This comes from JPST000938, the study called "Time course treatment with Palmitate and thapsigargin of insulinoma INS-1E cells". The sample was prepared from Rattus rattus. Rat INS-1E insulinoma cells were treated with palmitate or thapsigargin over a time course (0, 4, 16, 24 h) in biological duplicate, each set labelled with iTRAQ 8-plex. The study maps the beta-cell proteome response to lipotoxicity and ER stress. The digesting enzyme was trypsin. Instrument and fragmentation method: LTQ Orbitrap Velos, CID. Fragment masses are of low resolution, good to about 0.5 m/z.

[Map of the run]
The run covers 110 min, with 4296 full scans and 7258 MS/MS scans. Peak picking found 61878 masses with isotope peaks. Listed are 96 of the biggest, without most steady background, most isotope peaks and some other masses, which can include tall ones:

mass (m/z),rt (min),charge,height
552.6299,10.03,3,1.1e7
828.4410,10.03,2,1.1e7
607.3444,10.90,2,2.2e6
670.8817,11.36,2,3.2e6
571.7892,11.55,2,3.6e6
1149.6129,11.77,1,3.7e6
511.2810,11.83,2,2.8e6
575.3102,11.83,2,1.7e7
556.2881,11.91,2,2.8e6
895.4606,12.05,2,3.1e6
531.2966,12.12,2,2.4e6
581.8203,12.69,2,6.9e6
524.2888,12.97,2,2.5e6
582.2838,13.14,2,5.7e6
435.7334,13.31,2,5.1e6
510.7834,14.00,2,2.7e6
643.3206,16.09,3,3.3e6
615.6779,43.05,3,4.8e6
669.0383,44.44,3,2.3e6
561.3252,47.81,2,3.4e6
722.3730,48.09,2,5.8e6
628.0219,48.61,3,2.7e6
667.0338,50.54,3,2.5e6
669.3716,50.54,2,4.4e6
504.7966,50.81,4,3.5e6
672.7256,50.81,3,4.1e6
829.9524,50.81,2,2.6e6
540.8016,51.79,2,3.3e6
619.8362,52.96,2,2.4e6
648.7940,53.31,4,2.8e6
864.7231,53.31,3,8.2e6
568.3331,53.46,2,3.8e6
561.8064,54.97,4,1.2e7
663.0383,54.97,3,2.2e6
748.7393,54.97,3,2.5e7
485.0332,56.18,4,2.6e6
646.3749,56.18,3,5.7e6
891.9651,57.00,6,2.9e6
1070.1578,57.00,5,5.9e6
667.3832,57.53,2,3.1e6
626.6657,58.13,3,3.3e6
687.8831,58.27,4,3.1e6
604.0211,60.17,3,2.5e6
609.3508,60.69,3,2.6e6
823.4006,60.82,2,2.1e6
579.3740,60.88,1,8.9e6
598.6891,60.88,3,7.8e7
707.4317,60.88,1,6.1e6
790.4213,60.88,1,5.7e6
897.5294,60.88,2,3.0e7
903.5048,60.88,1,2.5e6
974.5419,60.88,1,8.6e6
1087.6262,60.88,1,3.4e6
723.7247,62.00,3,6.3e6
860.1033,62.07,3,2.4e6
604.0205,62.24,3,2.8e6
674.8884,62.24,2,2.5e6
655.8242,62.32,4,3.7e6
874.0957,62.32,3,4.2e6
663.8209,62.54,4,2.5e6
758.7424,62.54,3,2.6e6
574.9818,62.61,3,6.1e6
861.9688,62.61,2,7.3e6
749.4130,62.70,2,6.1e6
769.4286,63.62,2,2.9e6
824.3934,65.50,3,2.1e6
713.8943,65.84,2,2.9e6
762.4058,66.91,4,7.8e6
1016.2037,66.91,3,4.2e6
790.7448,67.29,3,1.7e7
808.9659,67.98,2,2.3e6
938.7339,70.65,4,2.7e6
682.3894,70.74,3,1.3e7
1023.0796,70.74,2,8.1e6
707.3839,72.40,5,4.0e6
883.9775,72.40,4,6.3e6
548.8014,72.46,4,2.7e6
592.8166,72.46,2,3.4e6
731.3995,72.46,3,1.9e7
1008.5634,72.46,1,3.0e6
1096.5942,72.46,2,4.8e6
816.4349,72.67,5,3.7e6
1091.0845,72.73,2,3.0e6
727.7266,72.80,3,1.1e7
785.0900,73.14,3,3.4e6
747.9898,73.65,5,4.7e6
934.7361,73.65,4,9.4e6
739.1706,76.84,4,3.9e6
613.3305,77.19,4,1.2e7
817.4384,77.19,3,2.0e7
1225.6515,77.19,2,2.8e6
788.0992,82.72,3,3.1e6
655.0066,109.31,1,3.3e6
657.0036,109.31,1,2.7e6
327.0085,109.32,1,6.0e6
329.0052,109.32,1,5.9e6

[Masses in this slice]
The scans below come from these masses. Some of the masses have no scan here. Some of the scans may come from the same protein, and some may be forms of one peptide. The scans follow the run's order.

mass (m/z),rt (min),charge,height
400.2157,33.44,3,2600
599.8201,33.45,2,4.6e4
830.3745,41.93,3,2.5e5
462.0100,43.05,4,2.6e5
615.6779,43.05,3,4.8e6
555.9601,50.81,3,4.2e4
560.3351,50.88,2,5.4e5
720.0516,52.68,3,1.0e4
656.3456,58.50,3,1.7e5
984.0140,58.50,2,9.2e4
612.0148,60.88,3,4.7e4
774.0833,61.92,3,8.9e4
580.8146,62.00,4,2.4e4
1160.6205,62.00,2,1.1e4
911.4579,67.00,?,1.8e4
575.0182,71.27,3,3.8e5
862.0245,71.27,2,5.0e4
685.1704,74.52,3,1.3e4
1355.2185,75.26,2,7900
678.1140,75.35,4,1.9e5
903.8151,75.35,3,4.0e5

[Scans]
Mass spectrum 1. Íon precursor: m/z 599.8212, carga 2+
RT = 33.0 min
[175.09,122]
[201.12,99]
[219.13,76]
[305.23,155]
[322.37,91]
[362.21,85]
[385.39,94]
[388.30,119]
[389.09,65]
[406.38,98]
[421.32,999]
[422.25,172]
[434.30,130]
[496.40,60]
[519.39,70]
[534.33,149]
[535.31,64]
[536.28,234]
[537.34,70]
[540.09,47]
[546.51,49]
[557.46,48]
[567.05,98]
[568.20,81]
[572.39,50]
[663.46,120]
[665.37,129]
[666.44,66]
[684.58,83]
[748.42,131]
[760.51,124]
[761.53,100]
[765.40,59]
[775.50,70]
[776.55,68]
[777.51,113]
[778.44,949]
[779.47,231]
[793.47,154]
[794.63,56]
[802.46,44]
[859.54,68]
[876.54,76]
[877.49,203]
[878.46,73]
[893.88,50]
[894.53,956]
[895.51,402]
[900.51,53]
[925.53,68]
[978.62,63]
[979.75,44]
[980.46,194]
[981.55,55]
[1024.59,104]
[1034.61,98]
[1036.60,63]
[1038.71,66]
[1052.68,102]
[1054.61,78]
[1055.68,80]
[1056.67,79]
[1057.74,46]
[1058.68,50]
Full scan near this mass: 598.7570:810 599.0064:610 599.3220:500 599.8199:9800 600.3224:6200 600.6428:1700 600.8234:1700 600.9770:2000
Ranked matches: {"[iTRAQ8plex]-TQEDVFR": "good"}
From: Kinesin-like protein (Kif12, G3V6Y3, Rattus norvegicus)
Ion assignments: 175.09 [y1], 305.23 [y2-NH3], 322.37 [y2], 406.38 [b1], 421.32 [y3], 422.25 [y3+i], 519.39 [y4-NH3], 534.33 [b2], 535.31 [b2+i], 536.28 [y4], 537.34 [y4+i], 663.46 [b3], 665.37 [y5], 666.44 [y5+i], 760.51 [b4-H2O], 775.50 [y6-H2O], 778.44 [b4], 779.47 [b4+i], 793.47 [y6], 794.63 [y6+i], 859.54 [b5-H2O], 877.49 [b5], 878.46 [b5+i], 1024.59 [b6]

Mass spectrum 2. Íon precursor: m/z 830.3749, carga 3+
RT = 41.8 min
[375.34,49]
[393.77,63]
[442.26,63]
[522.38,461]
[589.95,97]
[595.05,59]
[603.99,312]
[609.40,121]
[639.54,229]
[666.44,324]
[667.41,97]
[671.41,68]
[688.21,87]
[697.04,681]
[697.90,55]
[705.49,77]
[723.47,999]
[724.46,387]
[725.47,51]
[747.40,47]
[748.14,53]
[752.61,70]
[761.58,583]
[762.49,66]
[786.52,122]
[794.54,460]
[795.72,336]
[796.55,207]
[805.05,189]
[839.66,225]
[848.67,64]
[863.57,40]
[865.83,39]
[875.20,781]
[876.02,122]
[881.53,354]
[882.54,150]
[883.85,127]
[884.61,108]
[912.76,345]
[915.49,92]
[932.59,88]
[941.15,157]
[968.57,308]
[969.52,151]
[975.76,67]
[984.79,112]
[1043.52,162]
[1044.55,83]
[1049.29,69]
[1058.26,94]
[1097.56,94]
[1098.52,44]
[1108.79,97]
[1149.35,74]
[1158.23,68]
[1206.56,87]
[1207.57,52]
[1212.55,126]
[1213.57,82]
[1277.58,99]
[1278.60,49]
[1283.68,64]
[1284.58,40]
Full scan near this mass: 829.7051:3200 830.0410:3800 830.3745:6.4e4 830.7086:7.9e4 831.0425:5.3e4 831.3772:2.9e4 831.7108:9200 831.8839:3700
Ranked matches: no reliable match

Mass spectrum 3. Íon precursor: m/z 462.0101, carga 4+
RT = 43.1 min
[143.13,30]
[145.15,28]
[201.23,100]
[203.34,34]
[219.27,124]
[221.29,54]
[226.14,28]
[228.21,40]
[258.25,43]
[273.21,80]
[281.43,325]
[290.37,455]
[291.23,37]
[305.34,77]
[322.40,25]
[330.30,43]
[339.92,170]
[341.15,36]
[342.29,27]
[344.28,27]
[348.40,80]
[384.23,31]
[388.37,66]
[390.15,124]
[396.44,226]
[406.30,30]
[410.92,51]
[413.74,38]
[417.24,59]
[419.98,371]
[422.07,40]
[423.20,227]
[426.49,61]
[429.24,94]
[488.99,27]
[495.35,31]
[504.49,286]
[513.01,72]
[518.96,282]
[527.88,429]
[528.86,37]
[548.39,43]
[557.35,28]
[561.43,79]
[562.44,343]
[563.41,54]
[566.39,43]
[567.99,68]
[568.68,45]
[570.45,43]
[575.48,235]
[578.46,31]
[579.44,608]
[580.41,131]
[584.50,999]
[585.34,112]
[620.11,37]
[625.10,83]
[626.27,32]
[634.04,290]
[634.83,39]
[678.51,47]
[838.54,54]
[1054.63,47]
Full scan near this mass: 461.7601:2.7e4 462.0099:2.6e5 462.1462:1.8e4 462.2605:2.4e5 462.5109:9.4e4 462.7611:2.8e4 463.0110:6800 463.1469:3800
Ranked matches: {"[Acetyl]-TM[Oxidation]DK[iTRAQ8plex]SELVQK[iTRAQ8plex]": "firm"}
From: 14-3-3 protein beta/alpha (Ywhab, P35213, Rattus norvegicus)
Ion assignments: 273.21 [b2-H2O], 290.37 [y2²⁺], 339.92 [y3²⁺], 396.44 [y4²⁺], 406.30 [b3], 419.98 [b4²⁺], 504.49 [y6²⁺], 518.96 [b6-H2O²⁺ or y8³⁺], 527.88 [b6²⁺], 561.43 [y2-H2O], 575.48 [b7-H2O²⁺], 579.44 [y2], 580.41 [y2+i], 584.50 [b7²⁺], 625.10 [b8-H2O²⁺], 634.04 [b8²⁺], 678.51 [y3], 838.54 [b4], 1054.63 [b6]

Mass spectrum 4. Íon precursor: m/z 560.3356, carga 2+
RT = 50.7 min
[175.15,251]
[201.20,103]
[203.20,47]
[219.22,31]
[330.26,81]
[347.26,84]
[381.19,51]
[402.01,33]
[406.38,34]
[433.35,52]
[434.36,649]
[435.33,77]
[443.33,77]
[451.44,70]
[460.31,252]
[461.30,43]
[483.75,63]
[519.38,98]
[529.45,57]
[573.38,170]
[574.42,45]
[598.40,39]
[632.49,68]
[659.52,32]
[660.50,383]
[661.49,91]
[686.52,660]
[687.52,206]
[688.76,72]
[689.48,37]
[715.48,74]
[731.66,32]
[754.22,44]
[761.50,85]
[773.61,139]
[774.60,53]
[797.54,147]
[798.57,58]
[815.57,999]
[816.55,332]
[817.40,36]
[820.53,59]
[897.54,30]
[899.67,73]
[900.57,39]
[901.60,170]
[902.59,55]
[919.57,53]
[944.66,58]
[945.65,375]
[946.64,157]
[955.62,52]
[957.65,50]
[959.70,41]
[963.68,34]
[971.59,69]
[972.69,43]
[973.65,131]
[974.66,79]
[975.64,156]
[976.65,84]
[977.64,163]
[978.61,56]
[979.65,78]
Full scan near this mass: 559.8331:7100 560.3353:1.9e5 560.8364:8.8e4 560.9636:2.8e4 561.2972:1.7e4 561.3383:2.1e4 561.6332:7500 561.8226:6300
Ranked matches: none found

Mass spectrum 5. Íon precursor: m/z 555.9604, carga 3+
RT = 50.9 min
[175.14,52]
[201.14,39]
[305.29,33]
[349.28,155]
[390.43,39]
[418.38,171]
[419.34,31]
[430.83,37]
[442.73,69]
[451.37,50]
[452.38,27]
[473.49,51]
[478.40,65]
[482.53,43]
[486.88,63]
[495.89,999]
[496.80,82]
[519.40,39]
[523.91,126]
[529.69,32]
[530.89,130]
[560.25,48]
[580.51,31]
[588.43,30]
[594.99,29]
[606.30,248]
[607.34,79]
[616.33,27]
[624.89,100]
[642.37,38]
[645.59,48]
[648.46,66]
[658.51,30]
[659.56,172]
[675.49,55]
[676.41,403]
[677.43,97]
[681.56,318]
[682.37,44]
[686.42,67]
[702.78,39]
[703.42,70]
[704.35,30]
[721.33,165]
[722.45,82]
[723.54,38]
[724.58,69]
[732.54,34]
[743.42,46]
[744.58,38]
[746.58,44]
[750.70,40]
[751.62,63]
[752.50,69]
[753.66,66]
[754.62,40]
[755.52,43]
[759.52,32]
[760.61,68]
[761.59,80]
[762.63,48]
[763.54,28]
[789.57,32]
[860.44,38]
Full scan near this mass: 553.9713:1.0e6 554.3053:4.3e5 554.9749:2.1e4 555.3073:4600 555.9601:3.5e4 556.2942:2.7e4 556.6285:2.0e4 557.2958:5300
Ranked matches: {"[iTRAQ8plex]-LEELRDGAESSR": "firm"}
From: ARFGEF family member 3 (Arfgef3, A0A8I5ZMK5, Rattus norvegicus)
Ion assignments: 175.14 [y1], 349.28 [y3], 418.38 [b1], 419.34 [b1+i], 495.89 [y9²⁺], 519.40 [a2], 530.89 [b6²⁺], 606.30 [y6], 607.34 [y6+i], 624.89 [y11²⁺], 648.46 [a3], 659.56 [b9²⁺], 676.41 [b3], 677.43 [b3+i], 721.33 [y7], 722.45 [y7+i], 789.57 [b4]

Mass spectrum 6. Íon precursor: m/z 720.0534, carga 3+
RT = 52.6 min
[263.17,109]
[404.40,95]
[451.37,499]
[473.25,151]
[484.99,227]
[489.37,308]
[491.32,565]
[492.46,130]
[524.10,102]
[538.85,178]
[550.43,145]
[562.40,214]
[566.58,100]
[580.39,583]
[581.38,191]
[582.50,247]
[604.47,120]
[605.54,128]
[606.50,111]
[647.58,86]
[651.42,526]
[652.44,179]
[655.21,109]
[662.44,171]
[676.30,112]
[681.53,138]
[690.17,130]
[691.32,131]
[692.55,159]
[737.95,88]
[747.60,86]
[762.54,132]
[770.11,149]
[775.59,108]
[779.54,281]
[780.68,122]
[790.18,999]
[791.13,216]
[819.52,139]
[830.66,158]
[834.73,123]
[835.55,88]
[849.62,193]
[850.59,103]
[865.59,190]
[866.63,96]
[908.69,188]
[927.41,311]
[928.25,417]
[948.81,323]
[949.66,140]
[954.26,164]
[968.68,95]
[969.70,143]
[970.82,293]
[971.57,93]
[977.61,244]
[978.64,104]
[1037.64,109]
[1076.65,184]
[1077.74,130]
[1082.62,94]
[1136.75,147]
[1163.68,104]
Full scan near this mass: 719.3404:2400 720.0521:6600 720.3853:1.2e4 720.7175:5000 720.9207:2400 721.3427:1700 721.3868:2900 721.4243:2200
Ranked matches: {"[iTRAQ8plex]-SVPELM[Oxidation]VSSEQAEK[iTRAQ8plex]": "good", "[iTRAQ8plex]-SVP[Oxidation]ELMVSSEQAEK[iTRAQ8plex]": "speculative"}
From: RNA polymerase II subunit A C-terminal domain phosphatase (Ctdp1, A0A0G2K0J7, Rattus norvegicus)
Ion assignments, assuming the first: 451.37 [y1], 489.37 [b6²⁺], 491.32 [b2], 492.46 [b2+i], 538.85 [b7²⁺], 562.40 [y2-H2O], 580.39 [y2], 581.38 [y2+i], 582.50 [b8²⁺ or y8-H2O²⁺], 651.42 [y3], 652.44 [y3+i], 681.53 [b10-H2O²⁺], 779.54 [y4], 780.68 [y4+i], 790.18 [b12²⁺], 830.66 [b5], 834.73 [y12²⁺], 908.69 [y5], 977.61 [b6], 978.64 [b6+i], 1076.65 [b7], 1077.74 [b7+i], 1082.62 [y7], 1163.68 [b8]

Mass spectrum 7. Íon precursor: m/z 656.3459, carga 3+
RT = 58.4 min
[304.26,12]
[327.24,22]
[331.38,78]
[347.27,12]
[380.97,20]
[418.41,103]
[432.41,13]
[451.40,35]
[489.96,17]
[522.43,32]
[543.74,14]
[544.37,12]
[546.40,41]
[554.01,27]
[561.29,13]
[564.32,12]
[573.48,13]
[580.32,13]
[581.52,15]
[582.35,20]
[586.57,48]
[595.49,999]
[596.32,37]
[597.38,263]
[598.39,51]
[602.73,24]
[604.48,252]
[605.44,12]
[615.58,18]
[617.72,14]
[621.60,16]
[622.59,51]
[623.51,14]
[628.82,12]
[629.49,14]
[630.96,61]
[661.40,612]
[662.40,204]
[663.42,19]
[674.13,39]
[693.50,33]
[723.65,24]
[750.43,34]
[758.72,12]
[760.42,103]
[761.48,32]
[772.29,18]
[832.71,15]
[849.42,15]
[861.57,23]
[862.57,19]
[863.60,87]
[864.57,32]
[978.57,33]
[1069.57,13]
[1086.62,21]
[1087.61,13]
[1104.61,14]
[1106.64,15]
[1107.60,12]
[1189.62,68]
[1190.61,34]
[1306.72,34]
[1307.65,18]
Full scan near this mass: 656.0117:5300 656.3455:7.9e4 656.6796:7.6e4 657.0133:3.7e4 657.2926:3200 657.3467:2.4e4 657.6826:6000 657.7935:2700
Ranked matches: {"[iTRAQ8plex]-IQM[Oxidation]GIDQTVPLM[Oxidation]ER": "firm"}
From: BLOC-1-related complex subunit 5 (Borcs5, F7EXS9, Rattus norvegicus)
Ion assignments: 331.38 [y5²⁺], 418.41 [b1], 546.40 [b2], 554.01 [b7²⁺], 595.49 [b8-H2O²⁺], 604.48 [b8²⁺], 661.40 [y5], 662.40 [y5+i], 750.43 [b4], 760.42 [y6], 761.48 [y6+i], 861.57 [y7], 863.60 [b5], 864.57 [b5+i], 978.57 [b6], 1086.62 [y9-H2O], 1087.61 [y9-H2O+i], 1104.61 [y9], 1106.64 [b7], 1107.60 [b7+i], 1189.62 [b8-H2O], 1306.72 [b9], 1307.65 [b9+i]

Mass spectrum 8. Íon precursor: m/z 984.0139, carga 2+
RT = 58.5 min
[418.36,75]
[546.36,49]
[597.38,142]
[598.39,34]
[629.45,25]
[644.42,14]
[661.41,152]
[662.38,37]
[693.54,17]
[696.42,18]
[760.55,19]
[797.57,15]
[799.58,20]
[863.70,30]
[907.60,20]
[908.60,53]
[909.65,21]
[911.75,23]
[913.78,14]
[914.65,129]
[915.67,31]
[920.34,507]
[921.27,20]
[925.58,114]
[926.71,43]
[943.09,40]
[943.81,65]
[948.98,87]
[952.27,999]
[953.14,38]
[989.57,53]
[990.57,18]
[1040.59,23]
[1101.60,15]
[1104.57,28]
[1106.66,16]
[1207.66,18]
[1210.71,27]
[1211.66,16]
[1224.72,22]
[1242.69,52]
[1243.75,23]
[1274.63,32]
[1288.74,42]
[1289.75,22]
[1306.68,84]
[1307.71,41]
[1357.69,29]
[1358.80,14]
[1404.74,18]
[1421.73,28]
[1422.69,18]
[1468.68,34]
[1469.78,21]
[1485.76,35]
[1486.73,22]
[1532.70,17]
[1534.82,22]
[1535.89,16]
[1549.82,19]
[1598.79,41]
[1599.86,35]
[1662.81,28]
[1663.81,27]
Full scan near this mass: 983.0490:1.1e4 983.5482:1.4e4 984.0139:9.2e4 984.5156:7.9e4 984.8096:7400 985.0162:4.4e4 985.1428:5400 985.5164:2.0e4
Same neutral mass as scan 7, in a different charge state and at about the same time. Recurring here: scan 7's b1, b7, b9, y5, y6 and y9.
Ranked matches: {"[iTRAQ8plex]-IQM[Oxidation]GIDQTVPLM[Oxidation]ER": "firm"}
From: BLOC-1-related complex subunit 5 (Borcs5, F7EXS9, Rattus norvegicus)
Ion assignments: 418.36 [b1], 661.41 [y5], 662.38 [y5+i], 760.55 [y6], 989.57 [y8], 990.57 [y8+i], 1104.57 [y9], 1106.66 [b7], 1207.66 [b8], 1274.63 [y11], 1288.74 [b9-H2O], 1306.68 [b9], 1307.71 [b9+i], 1421.73 [y12], 1422.69 [y12+i]

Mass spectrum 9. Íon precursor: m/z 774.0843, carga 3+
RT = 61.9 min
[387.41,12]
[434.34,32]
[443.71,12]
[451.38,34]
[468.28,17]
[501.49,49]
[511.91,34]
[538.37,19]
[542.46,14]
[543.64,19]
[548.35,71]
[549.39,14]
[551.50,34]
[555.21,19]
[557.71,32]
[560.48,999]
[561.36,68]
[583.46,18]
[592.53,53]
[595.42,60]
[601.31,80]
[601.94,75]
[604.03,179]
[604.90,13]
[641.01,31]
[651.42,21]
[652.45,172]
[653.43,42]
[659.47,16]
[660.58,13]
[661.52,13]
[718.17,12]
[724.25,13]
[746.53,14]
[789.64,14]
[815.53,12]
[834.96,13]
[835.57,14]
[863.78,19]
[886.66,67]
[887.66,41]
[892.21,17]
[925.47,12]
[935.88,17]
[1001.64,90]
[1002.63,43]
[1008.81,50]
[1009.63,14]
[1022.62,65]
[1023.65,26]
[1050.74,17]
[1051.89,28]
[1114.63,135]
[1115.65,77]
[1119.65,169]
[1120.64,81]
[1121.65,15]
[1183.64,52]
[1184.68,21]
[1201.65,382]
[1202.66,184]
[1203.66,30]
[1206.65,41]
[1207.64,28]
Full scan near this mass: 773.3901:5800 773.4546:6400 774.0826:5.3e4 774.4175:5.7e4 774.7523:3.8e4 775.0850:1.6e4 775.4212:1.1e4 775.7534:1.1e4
Ranked matches: {"[iTRAQ8plex]-ENPQLDISPPC[Carbamidomethyl]LGGSK[iTRAQ8plex]": "firm"}
From: BolA-like protein 1 (Bola1, A0A8I6AAH7, Rattus norvegicus)
Ion assignments: 451.38 [y1], 511.91 [y7²⁺], 548.35 [b2], 549.39 [b2+i], 551.50 [y8-H2O²⁺], 560.48 [y8²⁺], 592.53 [b8-H2O²⁺], 595.42 [y3], 601.31 [b8²⁺], 604.03 [y9²⁺], 641.01 [b9-H2O²⁺], 651.42 [y10-H2O²⁺], 652.45 [y4], 653.43 [y4+i], 886.66 [b5], 887.66 [b5+i], 1001.64 [b6], 1002.63 [b6+i], 1022.62 [y7], 1023.65 [y7+i], 1114.63 [b7], 1115.65 [b7+i], 1119.65 [y8], 1120.64 [y8+i], 1183.64 [b8-H2O], 1201.65 [b8], 1202.66 [b8+i], 1206.65 [y9], 1207.64 [y9+i]

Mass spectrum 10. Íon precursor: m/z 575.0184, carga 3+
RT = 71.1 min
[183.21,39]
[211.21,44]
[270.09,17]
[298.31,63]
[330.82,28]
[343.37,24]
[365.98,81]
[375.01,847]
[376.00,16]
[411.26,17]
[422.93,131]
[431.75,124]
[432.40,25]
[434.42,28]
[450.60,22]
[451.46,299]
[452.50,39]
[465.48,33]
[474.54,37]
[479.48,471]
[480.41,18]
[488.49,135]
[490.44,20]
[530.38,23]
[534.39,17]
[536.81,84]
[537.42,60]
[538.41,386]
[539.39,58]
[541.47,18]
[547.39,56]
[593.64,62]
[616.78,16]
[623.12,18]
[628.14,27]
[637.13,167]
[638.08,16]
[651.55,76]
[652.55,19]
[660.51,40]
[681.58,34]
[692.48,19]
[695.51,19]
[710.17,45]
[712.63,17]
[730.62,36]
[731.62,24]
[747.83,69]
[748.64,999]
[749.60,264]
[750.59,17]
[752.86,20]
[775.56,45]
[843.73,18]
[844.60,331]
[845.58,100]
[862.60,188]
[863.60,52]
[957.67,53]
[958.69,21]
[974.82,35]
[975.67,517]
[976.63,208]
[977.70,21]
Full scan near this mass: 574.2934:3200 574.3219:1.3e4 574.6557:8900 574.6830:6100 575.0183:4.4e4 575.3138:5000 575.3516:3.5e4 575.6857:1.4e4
Ranked matches: {"[iTRAQ8plex]-ELLDSLPLSK[iTRAQ8plex]": "firm"}
From: CDC16 cell division cycle 16 homolog (S. cerevisiae) (Cdc16, Q4V884, Rattus norvegicus)
Ion assignments: 375.01 [y4²⁺], 431.75 [b5²⁺ or y5²⁺], 451.46 [y1], 452.50 [y1+i], 479.48 [b6-H2O²⁺], 488.49 [b6²⁺], 536.81 [b7²⁺], 538.41 [y2], 539.39 [y2+i], 547.39 [b2], 593.64 [b8²⁺], 637.13 [b9²⁺], 651.55 [y3], 652.55 [y3+i], 660.51 [b3], 730.62 [y4-H2O], 748.64 [y4], 749.60 [y4+i], 775.56 [b4], 844.60 [b5-H2O or y5-NH3], 862.60 [b5], 863.60 [b5+i], 957.67 [b6-H2O], 958.69 [b6-H2O+i], 975.67 [b6], 976.63 [b6+i]

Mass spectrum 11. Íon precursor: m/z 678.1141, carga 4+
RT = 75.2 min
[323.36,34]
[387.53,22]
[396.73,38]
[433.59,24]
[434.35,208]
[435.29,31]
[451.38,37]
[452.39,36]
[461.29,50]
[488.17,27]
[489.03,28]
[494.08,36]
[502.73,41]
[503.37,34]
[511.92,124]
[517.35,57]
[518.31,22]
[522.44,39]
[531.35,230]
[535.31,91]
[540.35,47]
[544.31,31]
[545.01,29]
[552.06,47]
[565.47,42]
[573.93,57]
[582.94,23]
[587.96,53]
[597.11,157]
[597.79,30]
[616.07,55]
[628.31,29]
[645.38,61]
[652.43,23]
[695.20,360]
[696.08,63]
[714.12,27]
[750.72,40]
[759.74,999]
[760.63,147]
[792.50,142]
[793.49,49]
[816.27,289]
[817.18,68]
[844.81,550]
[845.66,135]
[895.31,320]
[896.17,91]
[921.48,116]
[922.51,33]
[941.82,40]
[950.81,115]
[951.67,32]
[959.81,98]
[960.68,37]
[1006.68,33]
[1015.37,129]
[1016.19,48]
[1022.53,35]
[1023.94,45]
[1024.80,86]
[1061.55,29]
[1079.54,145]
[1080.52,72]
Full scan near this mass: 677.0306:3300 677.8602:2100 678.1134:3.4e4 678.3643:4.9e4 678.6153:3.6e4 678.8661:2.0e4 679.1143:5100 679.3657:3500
Ranked matches: {"[iTRAQ8plex]-ETQEETGIEASQLIVLEGFRR": "firm"}
From: Bis(5'-nucleosyl)-tetraphosphatase [asymmetrical] (Nudt2, Q6PEC0, Rattus norvegicus)
Ion assignments: 434.35 [b1], 435.29 [b1+i], 511.92 [b6²⁺], 535.31 [y4 or b2], 597.11 [y16³⁺ or b8²⁺], 616.07 [y10²⁺], 645.38 [b3-H2O], 695.20 [y12²⁺], 759.74 [y13²⁺ or y20³⁺], 792.50 [b4], 793.49 [b4+i], 816.27 [y14²⁺], 844.81 [y15²⁺], 895.31 [y16²⁺], 921.48 [b5], 922.51 [b5+i], 959.81 [y17²⁺], 1022.53 [b6], 1061.55 [b7-H2O], 1079.54 [b7], 1080.52 [b7+i]

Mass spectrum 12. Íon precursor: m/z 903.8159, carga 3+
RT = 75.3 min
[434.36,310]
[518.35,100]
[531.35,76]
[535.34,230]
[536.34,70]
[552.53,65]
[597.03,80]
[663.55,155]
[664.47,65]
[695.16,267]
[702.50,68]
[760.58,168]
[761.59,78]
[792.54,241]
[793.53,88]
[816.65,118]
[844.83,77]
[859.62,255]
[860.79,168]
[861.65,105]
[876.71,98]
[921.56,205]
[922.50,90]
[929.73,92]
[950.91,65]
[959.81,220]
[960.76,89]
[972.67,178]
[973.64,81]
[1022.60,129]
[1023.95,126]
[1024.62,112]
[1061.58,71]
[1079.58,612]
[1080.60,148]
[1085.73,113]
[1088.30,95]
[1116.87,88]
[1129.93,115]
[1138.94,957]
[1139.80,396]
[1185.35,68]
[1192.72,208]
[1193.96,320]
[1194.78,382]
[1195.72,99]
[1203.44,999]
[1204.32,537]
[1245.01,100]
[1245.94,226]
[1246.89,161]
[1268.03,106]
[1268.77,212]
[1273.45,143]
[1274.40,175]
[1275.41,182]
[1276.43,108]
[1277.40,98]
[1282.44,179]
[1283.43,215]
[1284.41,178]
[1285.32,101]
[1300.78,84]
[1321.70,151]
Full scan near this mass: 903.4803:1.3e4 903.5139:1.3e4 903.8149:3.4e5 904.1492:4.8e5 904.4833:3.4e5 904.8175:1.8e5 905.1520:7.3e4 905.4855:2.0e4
Same neutral mass as scan 11, in a different charge state and at about the same time. The peaks in common include that scan's b1, b4, b5, b6, b7, y12²⁺, y15²⁺ and y17²⁺.
Ranked matches: {"[iTRAQ8plex]-ETQEETGIEASQLIVLEGFRR": "firm"}
From: Bis(5'-nucleosyl)-tetraphosphatase [asymmetrical] (Nudt2, Q6PEC0, Rattus norvegicus)
Ion assignments: 434.36 [b1], 518.35 [y4-NH3 or b2-NH3], 535.34 [y4 or b2], 663.55 [b3], 664.47 [y5], 695.16 [y12²⁺], 792.54 [b4], 793.53 [b4+i], 844.83 [y15²⁺], 859.62 [y7-NH3], 860.79 [y7-NH3+i], 876.71 [y7], 921.56 [b5], 922.50 [b5+i], 959.81 [y17²⁺], 972.67 [y8-NH3], 973.64 [y8-NH3+i], 1022.60 [b6], 1023.95 [b16²⁺ or y18²⁺], 1061.58 [b7-H2O], 1079.58 [b7], 1080.60 [b7+i], 1085.73 [y9-NH3], 1088.30 [y19²⁺ or b17²⁺], 1116.87 [b18²⁺], 1138.94 [y20²⁺], 1192.72 [b8], 1321.70 [b9]

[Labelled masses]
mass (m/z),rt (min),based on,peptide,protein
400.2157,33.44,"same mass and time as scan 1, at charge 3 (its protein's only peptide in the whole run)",[iTRAQ8plex]-TQEDVFR,Kif12 (rests on one peptide)
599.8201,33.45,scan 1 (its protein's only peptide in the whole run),[iTRAQ8plex]-TQEDVFR,Kif12 (rests on one peptide)
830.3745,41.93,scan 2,unknown,-
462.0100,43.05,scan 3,[Acetyl]-TM[Oxidation]DK[iTRAQ8plex]SELVQK[iTRAQ8plex],Ywhab
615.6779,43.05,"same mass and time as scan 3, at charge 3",[Acetyl]-TM[Oxidation]DK[iTRAQ8plex]SELVQK[iTRAQ8plex],Ywhab
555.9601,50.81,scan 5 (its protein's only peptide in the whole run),[iTRAQ8plex]-LEELRDGAESSR,Arfgef3 (rests on one peptide)
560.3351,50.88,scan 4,unknown,-
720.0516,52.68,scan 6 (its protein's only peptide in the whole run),[iTRAQ8plex]-SVPELM[Oxidation]VSSEQAEK[iTRAQ8plex] (site uncertain),Ctdp1 (rests on one peptide)
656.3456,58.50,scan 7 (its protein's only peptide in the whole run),[iTRAQ8plex]-IQM[Oxidation]GIDQTVPLM[Oxidation]ER,Borcs5 (rests on one peptide)
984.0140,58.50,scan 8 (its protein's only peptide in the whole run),[iTRAQ8plex]-IQM[Oxidation]GIDQTVPLM[Oxidation]ER,Borcs5 (rests on one peptide)
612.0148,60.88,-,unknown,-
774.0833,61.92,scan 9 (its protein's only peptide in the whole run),[iTRAQ8plex]-ENPQLDISPPC[Carbamidomethyl]LGGSK[iTRAQ8plex],Bola1 (rests on one peptide)
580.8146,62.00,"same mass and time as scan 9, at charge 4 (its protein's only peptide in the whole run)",[iTRAQ8plex]-ENPQLDISPPC[Carbamidomethyl]LGGSK[iTRAQ8plex],Bola1 (rests on one peptide)
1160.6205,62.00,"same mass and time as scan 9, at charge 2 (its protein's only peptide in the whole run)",[iTRAQ8plex]-ENPQLDISPPC[Carbamidomethyl]LGGSK[iTRAQ8plex],Bola1 (rests on one peptide)
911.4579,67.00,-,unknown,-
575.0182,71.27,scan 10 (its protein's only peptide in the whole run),[iTRAQ8plex]-ELLDSLPLSK[iTRAQ8plex],Cdc16 (rests on one peptide)
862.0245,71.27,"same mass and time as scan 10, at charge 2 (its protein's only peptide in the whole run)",[iTRAQ8plex]-ELLDSLPLSK[iTRAQ8plex],Cdc16 (rests on one peptide)
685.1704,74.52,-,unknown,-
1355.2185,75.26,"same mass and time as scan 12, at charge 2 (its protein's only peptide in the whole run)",[iTRAQ8plex]-ETQEETGIEASQLIVLEGFRR,Nudt2 (rests on one peptide)
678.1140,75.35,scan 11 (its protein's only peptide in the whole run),[iTRAQ8plex]-ETQEETGIEASQLIVLEGFRR,Nudt2 (rests on one peptide)
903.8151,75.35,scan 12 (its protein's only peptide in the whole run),[iTRAQ8plex]-ETQEETGIEASQLIVLEGFRR,Nudt2 (rests on one peptide)